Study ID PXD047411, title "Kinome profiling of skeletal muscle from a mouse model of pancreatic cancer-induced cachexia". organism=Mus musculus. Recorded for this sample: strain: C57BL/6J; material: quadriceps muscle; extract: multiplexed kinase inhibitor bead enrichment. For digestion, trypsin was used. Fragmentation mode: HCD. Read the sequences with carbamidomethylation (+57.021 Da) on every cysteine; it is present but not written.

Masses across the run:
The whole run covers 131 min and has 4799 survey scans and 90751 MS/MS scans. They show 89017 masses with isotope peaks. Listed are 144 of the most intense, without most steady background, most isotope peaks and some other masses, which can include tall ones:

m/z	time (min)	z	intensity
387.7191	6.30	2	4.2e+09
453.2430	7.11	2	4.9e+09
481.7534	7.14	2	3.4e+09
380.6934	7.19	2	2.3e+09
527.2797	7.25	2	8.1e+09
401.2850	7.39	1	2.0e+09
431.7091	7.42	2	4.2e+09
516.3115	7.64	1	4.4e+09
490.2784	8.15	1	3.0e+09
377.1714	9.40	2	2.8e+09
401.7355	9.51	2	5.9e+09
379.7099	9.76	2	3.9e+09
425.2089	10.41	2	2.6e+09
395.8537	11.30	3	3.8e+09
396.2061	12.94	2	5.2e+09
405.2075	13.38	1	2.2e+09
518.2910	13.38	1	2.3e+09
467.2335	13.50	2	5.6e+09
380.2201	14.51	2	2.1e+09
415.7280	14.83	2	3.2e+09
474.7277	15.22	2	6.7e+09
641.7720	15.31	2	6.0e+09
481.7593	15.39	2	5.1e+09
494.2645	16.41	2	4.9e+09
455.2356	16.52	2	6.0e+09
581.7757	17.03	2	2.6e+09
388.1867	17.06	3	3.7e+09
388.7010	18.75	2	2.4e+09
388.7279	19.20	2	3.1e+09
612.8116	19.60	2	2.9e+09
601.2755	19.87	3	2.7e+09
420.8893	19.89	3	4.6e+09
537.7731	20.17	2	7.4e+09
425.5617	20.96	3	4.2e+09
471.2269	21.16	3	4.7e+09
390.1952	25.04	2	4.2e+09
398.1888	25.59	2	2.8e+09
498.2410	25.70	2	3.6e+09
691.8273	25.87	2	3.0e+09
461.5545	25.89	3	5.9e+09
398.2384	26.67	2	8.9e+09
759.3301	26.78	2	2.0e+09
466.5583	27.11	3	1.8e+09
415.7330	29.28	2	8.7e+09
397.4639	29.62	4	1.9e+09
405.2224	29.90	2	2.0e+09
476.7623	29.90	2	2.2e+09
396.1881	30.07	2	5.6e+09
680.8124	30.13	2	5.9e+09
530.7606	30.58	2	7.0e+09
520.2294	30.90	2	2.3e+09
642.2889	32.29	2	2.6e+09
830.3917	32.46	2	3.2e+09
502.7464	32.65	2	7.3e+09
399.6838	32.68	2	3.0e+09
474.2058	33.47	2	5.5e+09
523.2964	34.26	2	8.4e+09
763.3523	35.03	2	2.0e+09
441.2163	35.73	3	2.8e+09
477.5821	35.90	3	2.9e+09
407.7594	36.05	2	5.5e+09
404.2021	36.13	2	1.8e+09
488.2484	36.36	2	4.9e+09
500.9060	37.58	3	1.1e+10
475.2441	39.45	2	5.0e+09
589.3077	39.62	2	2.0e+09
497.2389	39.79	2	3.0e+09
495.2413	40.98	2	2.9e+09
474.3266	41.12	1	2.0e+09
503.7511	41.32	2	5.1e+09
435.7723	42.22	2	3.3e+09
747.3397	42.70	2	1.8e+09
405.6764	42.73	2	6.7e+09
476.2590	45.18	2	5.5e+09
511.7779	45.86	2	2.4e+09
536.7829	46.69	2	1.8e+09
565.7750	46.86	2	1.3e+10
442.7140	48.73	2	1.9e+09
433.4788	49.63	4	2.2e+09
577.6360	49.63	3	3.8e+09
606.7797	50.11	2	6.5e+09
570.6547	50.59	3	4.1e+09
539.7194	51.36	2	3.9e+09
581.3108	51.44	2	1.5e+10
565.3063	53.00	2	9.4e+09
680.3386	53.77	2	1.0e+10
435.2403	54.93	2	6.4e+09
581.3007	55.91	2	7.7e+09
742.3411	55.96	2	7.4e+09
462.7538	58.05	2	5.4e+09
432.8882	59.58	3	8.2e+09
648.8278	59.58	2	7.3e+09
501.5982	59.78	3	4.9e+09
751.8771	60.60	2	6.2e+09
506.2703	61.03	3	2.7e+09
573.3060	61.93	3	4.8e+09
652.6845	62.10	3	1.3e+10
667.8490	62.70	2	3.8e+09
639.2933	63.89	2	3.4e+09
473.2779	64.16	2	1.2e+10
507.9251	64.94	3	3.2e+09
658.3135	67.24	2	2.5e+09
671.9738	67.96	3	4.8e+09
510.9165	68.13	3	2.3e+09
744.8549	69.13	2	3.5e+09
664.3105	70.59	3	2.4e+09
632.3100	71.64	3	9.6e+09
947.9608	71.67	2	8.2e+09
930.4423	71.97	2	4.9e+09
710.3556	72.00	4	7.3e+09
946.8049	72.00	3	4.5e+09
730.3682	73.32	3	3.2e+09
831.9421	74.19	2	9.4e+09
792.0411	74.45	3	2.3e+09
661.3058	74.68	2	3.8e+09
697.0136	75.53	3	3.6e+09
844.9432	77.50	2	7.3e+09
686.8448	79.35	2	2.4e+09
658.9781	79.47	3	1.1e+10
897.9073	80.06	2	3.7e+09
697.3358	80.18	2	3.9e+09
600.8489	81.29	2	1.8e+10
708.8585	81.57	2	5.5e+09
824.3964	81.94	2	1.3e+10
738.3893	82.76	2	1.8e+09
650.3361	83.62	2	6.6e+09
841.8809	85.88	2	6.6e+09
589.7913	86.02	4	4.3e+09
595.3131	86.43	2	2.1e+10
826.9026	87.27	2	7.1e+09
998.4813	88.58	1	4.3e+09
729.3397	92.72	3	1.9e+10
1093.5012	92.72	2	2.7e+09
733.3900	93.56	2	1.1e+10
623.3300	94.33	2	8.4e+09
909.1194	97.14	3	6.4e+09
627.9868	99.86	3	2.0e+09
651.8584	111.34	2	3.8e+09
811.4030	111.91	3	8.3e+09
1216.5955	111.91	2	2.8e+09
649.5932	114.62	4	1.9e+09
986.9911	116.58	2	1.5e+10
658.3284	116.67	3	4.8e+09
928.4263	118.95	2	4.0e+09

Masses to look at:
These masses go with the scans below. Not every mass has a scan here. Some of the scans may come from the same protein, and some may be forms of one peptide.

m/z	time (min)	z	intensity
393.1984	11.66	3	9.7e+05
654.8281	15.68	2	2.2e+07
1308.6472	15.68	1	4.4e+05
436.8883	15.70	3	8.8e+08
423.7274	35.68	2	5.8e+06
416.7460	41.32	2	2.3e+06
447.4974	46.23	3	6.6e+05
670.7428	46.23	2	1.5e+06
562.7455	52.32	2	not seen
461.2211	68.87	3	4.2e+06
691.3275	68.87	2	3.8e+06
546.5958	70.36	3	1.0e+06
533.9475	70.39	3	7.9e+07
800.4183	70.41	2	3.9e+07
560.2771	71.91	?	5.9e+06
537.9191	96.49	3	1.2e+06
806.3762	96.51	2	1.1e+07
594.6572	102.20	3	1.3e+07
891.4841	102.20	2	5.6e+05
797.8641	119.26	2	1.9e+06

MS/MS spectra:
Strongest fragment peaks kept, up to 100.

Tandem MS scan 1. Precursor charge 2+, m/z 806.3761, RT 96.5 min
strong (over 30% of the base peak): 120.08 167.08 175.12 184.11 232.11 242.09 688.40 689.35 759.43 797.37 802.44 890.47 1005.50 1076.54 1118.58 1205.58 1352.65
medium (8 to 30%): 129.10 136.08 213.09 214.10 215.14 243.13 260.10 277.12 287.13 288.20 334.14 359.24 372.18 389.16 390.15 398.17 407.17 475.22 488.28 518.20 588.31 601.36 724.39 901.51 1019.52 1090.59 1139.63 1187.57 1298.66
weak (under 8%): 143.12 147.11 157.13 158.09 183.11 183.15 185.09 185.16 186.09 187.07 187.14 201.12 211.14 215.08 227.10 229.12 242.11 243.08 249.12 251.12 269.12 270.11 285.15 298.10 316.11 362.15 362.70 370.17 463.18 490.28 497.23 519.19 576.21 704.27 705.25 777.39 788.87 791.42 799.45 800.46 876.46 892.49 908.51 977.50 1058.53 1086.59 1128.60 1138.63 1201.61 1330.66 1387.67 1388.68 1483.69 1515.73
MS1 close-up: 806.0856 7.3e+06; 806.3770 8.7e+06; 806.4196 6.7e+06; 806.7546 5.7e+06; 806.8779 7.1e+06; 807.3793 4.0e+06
Peak identities: 175.12 -> y1 +R, 288.20 -> y2 +L, 359.24 -> y3 +A, 488.28 -> y4 +E, 601.36 -> y5 +L, 688.40 -> y6 +S, 759.43 -> y7 +A, 890.47 -> y8 +M, 1019.52 -> y9 +E, 1076.54 -> y10 +G, 1205.58 -> y11 +E, 1352.65 -> y12 +F, 1483.69 -> y13 +M, 260.10 -> b2 +QM, 407.17 -> b3 +F, 158.09 -> y1-NH3, 1058.53 -> y10-H2O, 1187.57 -> y11-H2O, 242.09 -> b2-H2O, 243.08 -> b2-NH3, 389.16 -> b3-H2O, 390.15 -> b3-NH3, 518.20 -> b4-H2O, 519.19 -> b4-NH3, 576.21 -> b5-NH3, 704.27 -> b6-H2O, 705.25 -> b6-NH3, 232.11 -> a2, 797.37 -> p-H2O++, 183.11 -> internal-SL-H2O, 187.07 -> internal-EG, 201.12 -> internal-SL, 215.14 -> internal-LE-CO, 243.13 -> internal-LE, 249.12 -> internal-FE-CO, 277.12 -> internal-FE, 298.10 -> internal-EGE-H2O, 316.11 -> internal-EGE, 334.14 -> internal-FEG, 463.18 -> internal-FEGE, 120.08 -> immonium F
Candidate sequences:
  QMFEGEMASLEALR | secure, 99%
From: Fructosamine-3-kinase (Fn3k, Q9ER35)

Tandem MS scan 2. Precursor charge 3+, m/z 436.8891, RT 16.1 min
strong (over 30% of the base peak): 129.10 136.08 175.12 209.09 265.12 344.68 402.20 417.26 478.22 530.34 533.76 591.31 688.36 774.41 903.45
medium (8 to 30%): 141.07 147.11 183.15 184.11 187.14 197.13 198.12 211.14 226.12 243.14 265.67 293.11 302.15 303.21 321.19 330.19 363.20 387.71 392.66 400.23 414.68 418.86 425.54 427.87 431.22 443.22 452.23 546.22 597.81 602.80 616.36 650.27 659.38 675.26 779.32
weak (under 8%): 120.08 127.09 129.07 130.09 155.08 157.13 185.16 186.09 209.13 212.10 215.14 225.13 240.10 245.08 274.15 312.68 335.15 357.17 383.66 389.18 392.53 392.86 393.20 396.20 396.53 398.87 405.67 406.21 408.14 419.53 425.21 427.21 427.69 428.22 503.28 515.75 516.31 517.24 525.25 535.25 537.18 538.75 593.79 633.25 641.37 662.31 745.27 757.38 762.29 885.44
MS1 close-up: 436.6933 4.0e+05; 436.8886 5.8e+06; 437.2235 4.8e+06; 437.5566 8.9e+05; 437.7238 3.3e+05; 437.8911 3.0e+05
Peak identities: 175.12 -> y1 +R, 303.21 -> y2 +K, 417.26 -> y3 +N, 209.13 -> y3++, 530.34 -> y4 +I, 265.67 -> y4++, 659.38 -> y5 +E, 330.19 -> y5++, 774.41 -> y6 +D, 387.71 -> y6++, 903.45 -> y7 +E, 452.23 -> y7++, 533.76 -> y8++ +Y, 597.81 -> y9++ +K, 398.87 -> y9+++, 243.14 -> b2 +NK, 406.21 -> b3 +Y, 535.25 -> b4 +E, 650.27 -> b5 +D, 779.32 -> b6 +E, 400.23 -> y3-NH3, 641.37 -> y5-H2O, 321.19 -> y5-H2O++, 757.38 -> y6-NH3, 885.44 -> y7-H2O, 443.22 -> y7-H2O++, 525.25 -> y8-NH3++, 225.13 -> b2-H2O, 226.12 -> b2-NH3, 389.18 -> b3-NH3, 517.24 -> b4-H2O, 633.25 -> b5-NH3, 762.29 -> b6-NH3, 431.22 -> p-NH3+++, 245.08 -> internal-ED, 265.12 -> internal-YE-CO, 293.11 -> internal-YE, 408.14 -> internal-YED, 537.18 -> internal-YEDE, 136.08 -> immonium Y
Candidate sequences:
  NKYEDEINKR | secure, 99%
From: Keratin, type II cytoskeletal 1 (KRT1, P04264, Homo sapiens) (or a close relative), a common contaminant

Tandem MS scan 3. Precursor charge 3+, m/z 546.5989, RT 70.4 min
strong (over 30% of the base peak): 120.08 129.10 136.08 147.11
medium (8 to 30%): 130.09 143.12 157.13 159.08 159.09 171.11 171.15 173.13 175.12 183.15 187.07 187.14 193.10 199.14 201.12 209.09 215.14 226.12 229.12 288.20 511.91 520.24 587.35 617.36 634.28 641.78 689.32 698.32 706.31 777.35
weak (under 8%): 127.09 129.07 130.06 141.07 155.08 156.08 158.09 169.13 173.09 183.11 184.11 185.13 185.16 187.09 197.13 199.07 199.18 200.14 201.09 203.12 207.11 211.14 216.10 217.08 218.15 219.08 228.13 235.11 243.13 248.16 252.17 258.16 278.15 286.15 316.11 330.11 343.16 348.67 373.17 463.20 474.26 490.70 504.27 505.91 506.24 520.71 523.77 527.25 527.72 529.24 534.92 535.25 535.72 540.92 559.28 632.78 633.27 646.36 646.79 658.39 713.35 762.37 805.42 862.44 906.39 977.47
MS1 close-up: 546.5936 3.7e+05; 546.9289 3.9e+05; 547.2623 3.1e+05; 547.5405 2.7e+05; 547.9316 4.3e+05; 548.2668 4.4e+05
Peak identities: 147.11 -> y1 +K, 218.15 -> y2 +A, 474.26 -> y4 +QQ, 587.35 -> y5 +L, 658.39 -> y6 +A, 641.78 -> y11++, 698.32 -> y12++ +L, 762.37 -> y13++ +K, 490.70 -> b8++, 646.79 -> b11++ +ALQ, 129.10 -> y1-H2O, 130.09 -> y1-NH3, 200.14 -> y2-H2O, 201.12 -> y2-NH3, 632.78 -> y11-H2O++, 633.27 -> y11-NH3++, 689.32 -> y12-H2O++, 226.12 -> b2-NH3, 540.92 -> p-NH3+++
Candidate sequences:
  NKLNDLEDALQQAK and a potassium ion in place of a proton (+37.956 Da), position not fixed by the fragments | probable, 90%
From: Keratin, type II cytoskeletal 1 (KRT1, P04264, Homo sapiens) (or a close relative), a common contaminant

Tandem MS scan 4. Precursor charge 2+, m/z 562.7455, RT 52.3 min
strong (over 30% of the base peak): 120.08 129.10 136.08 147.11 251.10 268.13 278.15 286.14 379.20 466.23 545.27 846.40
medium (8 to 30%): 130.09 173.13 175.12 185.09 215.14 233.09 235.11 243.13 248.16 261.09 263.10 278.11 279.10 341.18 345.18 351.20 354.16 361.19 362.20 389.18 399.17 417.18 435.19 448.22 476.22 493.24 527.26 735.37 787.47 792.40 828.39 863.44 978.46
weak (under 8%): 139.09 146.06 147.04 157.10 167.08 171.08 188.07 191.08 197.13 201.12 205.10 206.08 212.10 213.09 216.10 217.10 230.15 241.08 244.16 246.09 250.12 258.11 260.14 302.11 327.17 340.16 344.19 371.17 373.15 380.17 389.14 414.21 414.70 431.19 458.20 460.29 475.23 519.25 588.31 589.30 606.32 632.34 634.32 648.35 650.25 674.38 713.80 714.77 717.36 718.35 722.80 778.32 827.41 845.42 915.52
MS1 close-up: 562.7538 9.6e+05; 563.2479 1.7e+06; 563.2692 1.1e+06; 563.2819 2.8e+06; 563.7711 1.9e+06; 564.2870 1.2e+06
Peak identities: -
Candidate sequences: none found

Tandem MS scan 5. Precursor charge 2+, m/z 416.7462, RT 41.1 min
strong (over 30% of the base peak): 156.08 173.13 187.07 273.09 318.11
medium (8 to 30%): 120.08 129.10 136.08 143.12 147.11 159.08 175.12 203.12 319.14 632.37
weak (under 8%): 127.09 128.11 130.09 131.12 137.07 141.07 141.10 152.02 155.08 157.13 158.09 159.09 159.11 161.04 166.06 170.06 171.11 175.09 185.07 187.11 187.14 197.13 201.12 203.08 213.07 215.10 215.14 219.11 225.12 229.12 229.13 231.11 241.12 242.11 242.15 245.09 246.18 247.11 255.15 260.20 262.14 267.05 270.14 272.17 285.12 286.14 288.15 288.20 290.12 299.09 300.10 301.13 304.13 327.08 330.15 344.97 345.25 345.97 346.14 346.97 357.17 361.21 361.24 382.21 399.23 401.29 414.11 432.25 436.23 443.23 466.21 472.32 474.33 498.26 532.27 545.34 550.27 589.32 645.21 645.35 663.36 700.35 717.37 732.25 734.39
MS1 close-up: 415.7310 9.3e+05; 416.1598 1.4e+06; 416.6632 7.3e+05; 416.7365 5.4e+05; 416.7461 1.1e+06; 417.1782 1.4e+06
Peak identities: 175.12 -> y1 +R, 432.25 -> y4 +SVA, 545.34 -> y5 +I, 632.37 -> y6 +S, 201.12 -> b2 +SI, 288.15 -> b3 +S, 158.09 -> y1-NH3, 229.13 -> y2-NH3, 270.14 -> b3-H2O, 173.13 -> a2
Candidate sequences:
  SISISVAR | outside chance, 35%
From: Keratin, type II cytoskeletal 1 (KRT1, P04264, Homo sapiens) (or a close relative), a common contaminant, if the peptide is right

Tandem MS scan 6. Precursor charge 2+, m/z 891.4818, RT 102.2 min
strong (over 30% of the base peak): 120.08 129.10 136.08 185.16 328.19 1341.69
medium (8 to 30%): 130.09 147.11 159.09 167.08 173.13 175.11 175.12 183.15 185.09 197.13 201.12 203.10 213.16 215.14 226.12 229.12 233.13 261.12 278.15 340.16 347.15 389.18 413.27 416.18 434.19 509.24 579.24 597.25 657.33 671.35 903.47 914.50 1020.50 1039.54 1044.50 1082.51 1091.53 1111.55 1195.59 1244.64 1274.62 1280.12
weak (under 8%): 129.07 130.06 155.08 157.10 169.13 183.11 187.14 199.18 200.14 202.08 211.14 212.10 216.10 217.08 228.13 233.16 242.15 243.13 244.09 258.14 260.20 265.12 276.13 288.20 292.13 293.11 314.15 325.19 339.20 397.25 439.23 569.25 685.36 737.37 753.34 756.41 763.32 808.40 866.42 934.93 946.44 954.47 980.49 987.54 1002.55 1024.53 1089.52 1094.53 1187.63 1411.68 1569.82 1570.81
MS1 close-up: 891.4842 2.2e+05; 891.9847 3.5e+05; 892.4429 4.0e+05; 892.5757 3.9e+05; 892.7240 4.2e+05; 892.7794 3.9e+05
Peak identities: 147.11 -> y1 +K, 260.20 -> y2 +L, 397.25 -> y3 +H, 657.33 -> y5 +ME, 756.41 -> y6 +V, 903.47 -> y7 +F, 1002.55 -> y8 +V, 1187.63 -> y11 +GGA, 1244.64 -> y12 +G, 1341.69 -> y13 +P, 671.35 -> y13++, 1569.82 -> y15 +DL, 213.16 -> b2 +VI, 328.19 -> b3 +D, 129.10 -> y1-H2O, 130.09 -> y1-NH3, 185.16 -> a2, 212.10 -> internal-PGG, 228.13 -> internal-GAV, 325.19 -> internal-LPGG, 340.16 -> internal-PGGGA, 439.23 -> internal-PGGGAV, 120.08 -> immonium F, 1570.81 -> y15 13C
Candidate sequences:
  VIDLPGGGAVFVMEHLK | secure, 99%
From: Fructosamine-3-kinase (Fn3k, Q9ER35)

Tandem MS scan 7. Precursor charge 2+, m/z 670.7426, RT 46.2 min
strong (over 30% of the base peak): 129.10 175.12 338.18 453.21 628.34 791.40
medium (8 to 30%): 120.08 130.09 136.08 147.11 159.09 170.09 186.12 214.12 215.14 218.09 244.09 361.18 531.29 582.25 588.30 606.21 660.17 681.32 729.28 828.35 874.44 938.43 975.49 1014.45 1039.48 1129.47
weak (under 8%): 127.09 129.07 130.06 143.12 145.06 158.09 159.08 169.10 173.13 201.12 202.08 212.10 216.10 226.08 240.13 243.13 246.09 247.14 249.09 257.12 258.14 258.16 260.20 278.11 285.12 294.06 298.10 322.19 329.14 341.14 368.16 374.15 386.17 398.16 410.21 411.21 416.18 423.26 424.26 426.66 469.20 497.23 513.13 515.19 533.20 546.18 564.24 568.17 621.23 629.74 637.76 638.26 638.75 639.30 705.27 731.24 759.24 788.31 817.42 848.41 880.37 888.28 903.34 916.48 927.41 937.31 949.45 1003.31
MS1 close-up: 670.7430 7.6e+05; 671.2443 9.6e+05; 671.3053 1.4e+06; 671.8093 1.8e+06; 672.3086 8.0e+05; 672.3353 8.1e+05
Peak identities: 175.12 -> y1 +R, 338.18 -> y2 +Y, 453.21 -> y3 +D, 582.25 -> y4 +E, 681.32 -> y5 +V, 828.35 -> y6 +M(ox), 246.09 -> b2 +NM, 374.15 -> b3 +Q, 513.13 -> b4 +D(al), 660.17 -> b5 +M(ox), 759.24 -> b6 +V, 888.28 -> b7 +E, 1003.31 -> b8 +D, 158.09 -> y1-NH3, 564.24 -> y4-H2O, 903.34 -> y7-CH4SO, 218.09 -> a2, 731.24 -> a6, 136.08 -> immonium Y
Candidate sequences:
  NMQDM(ox)VEDYR + an aluminium ion in place of three protons (+23.958 Da) (site open) | probable, 90%
From: Keratin, type II cytoskeletal 1 (KRT1, P04264, Homo sapiens) (or a close relative), a common contaminant

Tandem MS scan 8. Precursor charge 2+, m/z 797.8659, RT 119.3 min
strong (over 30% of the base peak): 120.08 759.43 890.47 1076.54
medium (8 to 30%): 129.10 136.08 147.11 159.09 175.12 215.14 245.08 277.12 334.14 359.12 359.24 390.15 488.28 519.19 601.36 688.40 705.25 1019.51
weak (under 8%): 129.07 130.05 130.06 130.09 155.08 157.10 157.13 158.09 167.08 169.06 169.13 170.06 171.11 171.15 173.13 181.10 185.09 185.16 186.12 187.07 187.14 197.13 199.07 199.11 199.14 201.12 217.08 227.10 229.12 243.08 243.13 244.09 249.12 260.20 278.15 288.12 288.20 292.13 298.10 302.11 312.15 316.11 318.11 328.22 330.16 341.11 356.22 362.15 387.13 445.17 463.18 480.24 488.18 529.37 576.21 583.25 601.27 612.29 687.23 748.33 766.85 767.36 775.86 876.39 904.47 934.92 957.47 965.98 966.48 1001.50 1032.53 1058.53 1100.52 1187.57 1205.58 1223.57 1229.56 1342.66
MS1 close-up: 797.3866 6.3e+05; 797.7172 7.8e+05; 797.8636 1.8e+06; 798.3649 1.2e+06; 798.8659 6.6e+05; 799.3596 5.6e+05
Against scan 1, this peptide measures about 17.02 Da lighter. Shared peaks include scan 1's y4, y5, y6, y7, y8, y9, y10 and y11. Moved by the same mass: scan 1's b2 to 243.08, b3 to 390.15.
Peak identities: 175.12 -> y1 +R, 288.20 -> y2 +L, 359.24 -> y3 +A, 488.28 -> y4 +E, 601.36 -> y5 +L, 688.40 -> y6 +S, 759.43 -> y7 +A, 890.47 -> y8 +M, 1019.51 -> y9 +E, 1076.54 -> y10 +G, 1205.58 -> y11 +E, 243.08 -> b2 +(pyro)-QM, 390.15 -> b3 +F, 519.19 -> b4 +E, 576.21 -> b5 +G, 705.25 -> b6 +E, 158.09 -> y1-NH3, 1001.50 -> y9-H2O, 1058.53 -> y10-H2O, 1187.57 -> y11-H2O, 687.23 -> b6-H2O, 362.15 -> a3, 169.06 -> internal-EG-H2O, 173.13 -> internal-SL-CO, 187.07 -> internal-EG, 201.12 -> internal-SL, 215.14 -> internal-LE-CO, 243.13 -> internal-LE, 249.12 -> internal-FE-CO, 277.12 -> internal-FE, 298.10 -> internal-EGE-H2O, 312.15 -> internal-SLE-H2O, 316.11 -> internal-EGE, 318.11 -> internal-GEM, 330.16 -> internal-SLE, 334.14 -> internal-FEG, 463.18 -> internal-FEGE, 120.08 -> immonium F
Candidate sequences:
  (pyro)-QMFEGEMASLEALR | secure, 99%
From: Fructosamine-3-kinase (Fn3k, Q9ER35)
Likely interfering peptide: CPETLFQPSFIGMESAGIHETTYNSIMK (4+), giving 147.11 -> y1, 278.15 -> y2, 387.13 -> b3, 488.18 -> b4, 601.27 -> b5, 748.33 -> b6, 876.39 -> b7, 957.47 -> y8, 1223.57 -> y10

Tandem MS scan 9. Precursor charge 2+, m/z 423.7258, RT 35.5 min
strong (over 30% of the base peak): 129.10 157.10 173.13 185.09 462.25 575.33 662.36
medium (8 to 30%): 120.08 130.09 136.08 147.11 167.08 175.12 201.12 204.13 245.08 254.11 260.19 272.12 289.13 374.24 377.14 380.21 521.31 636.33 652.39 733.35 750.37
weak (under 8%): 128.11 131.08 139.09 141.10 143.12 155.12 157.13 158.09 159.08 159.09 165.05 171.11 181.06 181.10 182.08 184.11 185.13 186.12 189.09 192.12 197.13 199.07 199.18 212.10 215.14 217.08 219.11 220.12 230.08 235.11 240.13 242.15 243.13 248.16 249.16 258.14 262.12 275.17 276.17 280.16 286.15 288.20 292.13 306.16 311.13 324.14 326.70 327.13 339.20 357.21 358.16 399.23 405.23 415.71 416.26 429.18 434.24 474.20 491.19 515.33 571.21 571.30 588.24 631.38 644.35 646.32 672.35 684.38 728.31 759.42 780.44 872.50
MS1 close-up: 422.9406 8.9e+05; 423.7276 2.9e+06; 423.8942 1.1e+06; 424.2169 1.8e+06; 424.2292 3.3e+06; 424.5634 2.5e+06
Peak identities: 175.12 -> y1 +R, 306.16 -> y2 +M, 405.23 -> y3 +V, 462.25 -> y4 +G, 575.33 -> y5 +L, 662.36 -> y6 +S, 759.42 -> y7 +P, 380.21 -> y7++, 185.09 -> b2 +SP, 272.12 -> b3 +S, 158.09 -> y1-NH3, 289.13 -> y2-NH3, 644.35 -> y6-H2O, 167.08 -> b2-H2O, 254.11 -> b3-H2O, 157.10 -> a2, 143.12 -> internal-LG-CO, 171.11 -> internal-LG, 240.13 -> internal-SLG-H2O, 258.14 -> internal-SLG, 357.21 -> internal-SLGV
Candidate sequences:
  SPSLGVMR | secure, 99%
From: Fructosamine-3-kinase (Fn3k, Q9ER35)
Likely interfering peptide: TVSAMQHVLQR (3+), giving 201.12 -> b2, 416.26 -> y3, 515.33 -> y4, 652.39 -> y5, 780.44 -> y6

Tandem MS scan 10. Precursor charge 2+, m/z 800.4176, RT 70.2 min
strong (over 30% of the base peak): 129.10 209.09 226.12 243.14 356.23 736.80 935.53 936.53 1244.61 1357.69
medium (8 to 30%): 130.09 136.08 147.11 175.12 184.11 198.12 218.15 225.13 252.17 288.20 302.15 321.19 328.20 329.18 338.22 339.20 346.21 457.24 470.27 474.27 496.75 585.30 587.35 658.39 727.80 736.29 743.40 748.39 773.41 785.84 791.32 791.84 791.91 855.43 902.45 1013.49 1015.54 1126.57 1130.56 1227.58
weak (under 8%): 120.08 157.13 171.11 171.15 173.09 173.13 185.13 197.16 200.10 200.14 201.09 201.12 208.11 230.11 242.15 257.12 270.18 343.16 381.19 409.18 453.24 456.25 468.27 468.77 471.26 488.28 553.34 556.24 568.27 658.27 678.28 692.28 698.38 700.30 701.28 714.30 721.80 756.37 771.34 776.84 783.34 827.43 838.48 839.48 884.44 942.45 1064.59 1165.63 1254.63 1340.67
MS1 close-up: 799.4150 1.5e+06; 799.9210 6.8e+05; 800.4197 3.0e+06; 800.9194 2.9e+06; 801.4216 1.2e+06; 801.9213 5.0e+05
Compared with scan 3, this peptide measures about 37.95 Da lighter. The peaks in common include that scan's y1, y2, y4, y5 and y6. Moved by the same mass, divided by the ion's charge: that scan's y13++ to 743.40.
Peak identities: 147.11 -> y1 +K, 218.15 -> y2 +A, 346.21 -> y3 +Q, 474.27 -> y4 +Q, 587.35 -> y5 +L, 658.39 -> y6 +A, 773.41 -> y7 +D, 902.45 -> y8 +E, 1015.54 -> y9 +L, 1130.56 -> y10 +D, 1244.61 -> y11 +N, 1357.69 -> y12 +L, 743.40 -> y13++ +K, 243.14 -> b2 +NK, 356.23 -> b3 +L, 470.27 -> b4 +N, 585.30 -> b5 +D, 698.38 -> b6 +L, 827.43 -> b7 +E, 942.45 -> b8 +D, 1013.49 -> b9 +A, 1126.57 -> b10 +L, 1254.63 -> b11 +Q, 129.10 -> y1-H2O, 130.09 -> y1-NH3, 200.14 -> y2-H2O, 201.12 -> y2-NH3, 328.20 -> y3-H2O, 329.18 -> y3-NH3, 456.25 -> y4-H2O, 457.24 -> y4-NH3, 884.44 -> y8-H2O, 1227.58 -> y11-NH3, 1340.67 -> y12-NH3, 225.13 -> b2-H2O, 226.12 -> b2-NH3, 338.22 -> b3-H2O, 339.20 -> b3-NH3, 453.24 -> b4-NH3, 568.27 -> b5-NH3, 791.91 -> p-NH3++, 157.13 -> internal-AL-CO, 185.13 -> internal-AL, 200.10 -> internal-QA, 242.15 -> internal-LQ, 257.12 -> internal-QQ, 343.16 -> internal-LND, 471.26 -> internal-KLND
Candidate sequences:
  NKLNDLEDALQQAK | secure, 99%
From: Keratin, type II cytoskeletal 1 (KRT1, P04264, Homo sapiens) (or a close relative), a common contaminant
Likely interfering peptide: VAMMTQPPSTPALPR (2+), giving 171.11 -> b2, 175.12 -> y1, 302.15 -> b3, 553.34 -> y5, 838.48 -> y8, 935.53 -> y9

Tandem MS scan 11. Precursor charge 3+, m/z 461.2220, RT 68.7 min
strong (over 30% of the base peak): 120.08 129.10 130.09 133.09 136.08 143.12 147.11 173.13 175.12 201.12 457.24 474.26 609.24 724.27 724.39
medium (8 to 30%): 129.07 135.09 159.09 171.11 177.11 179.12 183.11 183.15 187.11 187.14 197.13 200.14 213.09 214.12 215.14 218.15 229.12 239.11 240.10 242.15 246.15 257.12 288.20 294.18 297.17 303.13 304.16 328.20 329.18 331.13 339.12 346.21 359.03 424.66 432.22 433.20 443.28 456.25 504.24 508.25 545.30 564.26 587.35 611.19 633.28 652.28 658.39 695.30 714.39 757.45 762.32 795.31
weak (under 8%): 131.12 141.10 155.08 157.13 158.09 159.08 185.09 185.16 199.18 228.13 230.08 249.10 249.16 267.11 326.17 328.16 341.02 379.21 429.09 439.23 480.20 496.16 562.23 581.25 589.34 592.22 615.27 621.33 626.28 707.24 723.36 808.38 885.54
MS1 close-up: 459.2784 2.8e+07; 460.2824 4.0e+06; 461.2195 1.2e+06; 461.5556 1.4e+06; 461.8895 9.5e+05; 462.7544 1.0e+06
Relative to scan 10, the neutral mass is about 218.18 Da lighter. The peaks in common include that scan's y1, y2, y3, y4, y5 and y6. Shifted by that mass: scan 10's b7 to 609.24 (b5 here), b8 to 724.27 (b6 here), b9 to 795.31 (b7 here).
Peak identities: 147.11 -> y1 +K, 218.15 -> y2 +A, 346.21 -> y3 +Q, 474.26 -> y4 +Q, 587.35 -> y5 +L, 294.18 -> y5++, 658.39 -> y6 +A, 228.13 -> b2 +LN, 609.24 -> b5 +DLE(al), 724.27 -> b6 +D, 795.31 -> b7 +A, 129.10 -> y1-H2O, 130.09 -> y1-NH3, 201.12 -> y2-NH3, 328.20 -> y3-H2O, 329.18 -> y3-NH3, 456.25 -> y4-H2O, 457.24 -> y4-NH3, 592.22 -> b5-NH3, 707.24 -> b6-NH3, 200.14 -> a2, 581.25 -> a5, 328.16 -> internal-QQA, 496.16 -> internal-NDLE(al)
Candidate sequences:
  LNDLEDALQQAK plus an aluminium ion in place of three protons (+23.958 Da), site not determined | probable, 90%
From: Keratin, type II cytoskeletal 1 (KRT1, P04264, Homo sapiens) (or a close relative), a common contaminant

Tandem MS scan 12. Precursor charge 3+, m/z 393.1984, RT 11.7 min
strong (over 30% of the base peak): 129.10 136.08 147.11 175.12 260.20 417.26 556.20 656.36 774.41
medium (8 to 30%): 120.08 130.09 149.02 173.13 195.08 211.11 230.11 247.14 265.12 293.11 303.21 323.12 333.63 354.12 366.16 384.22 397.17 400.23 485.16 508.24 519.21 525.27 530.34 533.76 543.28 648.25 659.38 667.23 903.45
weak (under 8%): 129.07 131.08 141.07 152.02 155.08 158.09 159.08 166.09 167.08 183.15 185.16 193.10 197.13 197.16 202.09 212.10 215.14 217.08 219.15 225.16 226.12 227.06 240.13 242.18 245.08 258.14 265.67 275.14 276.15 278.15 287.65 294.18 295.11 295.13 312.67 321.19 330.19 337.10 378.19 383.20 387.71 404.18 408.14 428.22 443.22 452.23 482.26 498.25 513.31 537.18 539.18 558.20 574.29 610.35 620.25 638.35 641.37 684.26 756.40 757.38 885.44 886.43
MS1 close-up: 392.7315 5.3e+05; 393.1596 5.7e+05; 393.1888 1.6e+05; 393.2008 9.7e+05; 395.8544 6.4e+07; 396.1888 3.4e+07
Peak identities: -
Candidate sequences: unidentified

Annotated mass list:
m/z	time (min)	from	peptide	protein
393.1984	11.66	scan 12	unknown	-
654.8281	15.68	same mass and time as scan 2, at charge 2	NKYEDEINKR	KRT1 of Homo sapiens (or a close relative), a contaminant
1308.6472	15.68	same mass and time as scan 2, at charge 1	NKYEDEINKR	KRT1 of Homo sapiens (or a close relative), a contaminant
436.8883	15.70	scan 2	NKYEDEINKR	KRT1 of Homo sapiens (or a close relative), a contaminant
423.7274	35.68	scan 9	SPSLGVMR	Fn3k
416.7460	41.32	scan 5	SISISVAR (only a guess)	KRT1 of Homo sapiens (or a close relative), a contaminant, if the peptide is right
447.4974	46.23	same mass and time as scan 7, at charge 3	NMQDM(ox)VEDYR + an aluminium ion in place of three protons (+23.958 Da) (site open)	KRT1 of Homo sapiens (or a close relative), a contaminant
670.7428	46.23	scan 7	NMQDM(ox)VEDYR + an aluminium ion in place of three protons (+23.958 Da) (site open)	KRT1 of Homo sapiens (or a close relative), a contaminant
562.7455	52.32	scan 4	unknown	-
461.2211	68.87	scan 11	LNDLEDALQQAK plus an aluminium ion in place of three protons (+23.958 Da), site not determined	KRT1 of Homo sapiens (or a close relative), a contaminant
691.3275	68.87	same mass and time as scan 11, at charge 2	LNDLEDALQQAK with an aluminium ion in place of three protons (+23.958 Da) (unlocalised)	KRT1 of Homo sapiens (or a close relative), a contaminant
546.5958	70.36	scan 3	NKLNDLEDALQQAK with a potassium ion in place of a proton (+37.956 Da); the site is not settled	KRT1 of Homo sapiens (or a close relative), a contaminant
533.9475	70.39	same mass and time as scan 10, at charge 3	NKLNDLEDALQQAK	KRT1 of Homo sapiens (or a close relative), a contaminant
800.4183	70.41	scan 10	NKLNDLEDALQQAK	KRT1 of Homo sapiens (or a close relative), a contaminant
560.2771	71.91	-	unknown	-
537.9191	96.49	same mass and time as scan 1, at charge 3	QMFEGEMASLEALR	Fn3k
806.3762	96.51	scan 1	QMFEGEMASLEALR	Fn3k
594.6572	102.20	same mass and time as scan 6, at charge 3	VIDLPGGGAVFVMEHLK	Fn3k
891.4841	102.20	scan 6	VIDLPGGGAVFVMEHLK	Fn3k
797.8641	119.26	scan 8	(pyro)-QMFEGEMASLEALR	Fn3k

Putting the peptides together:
- Scans 1, 6, 8 and 9: 3 peptides of Fructosamine-3-kinase (Fn3k, Q9ER35). These scans cover residues 50-63, 76-92 and 298-305 of its 309 residues.
- Scans 2, 3, 7, 10 and 11: 4 peptides of Keratin, type II cytoskeletal 1 (KRT1, P04264, Homo sapiens), a common contaminant. These scans cover residues 258-277 and 442-455 of its 644 residues. 1 of the peptides could also come from a close relative. Scan 5 may belong here too.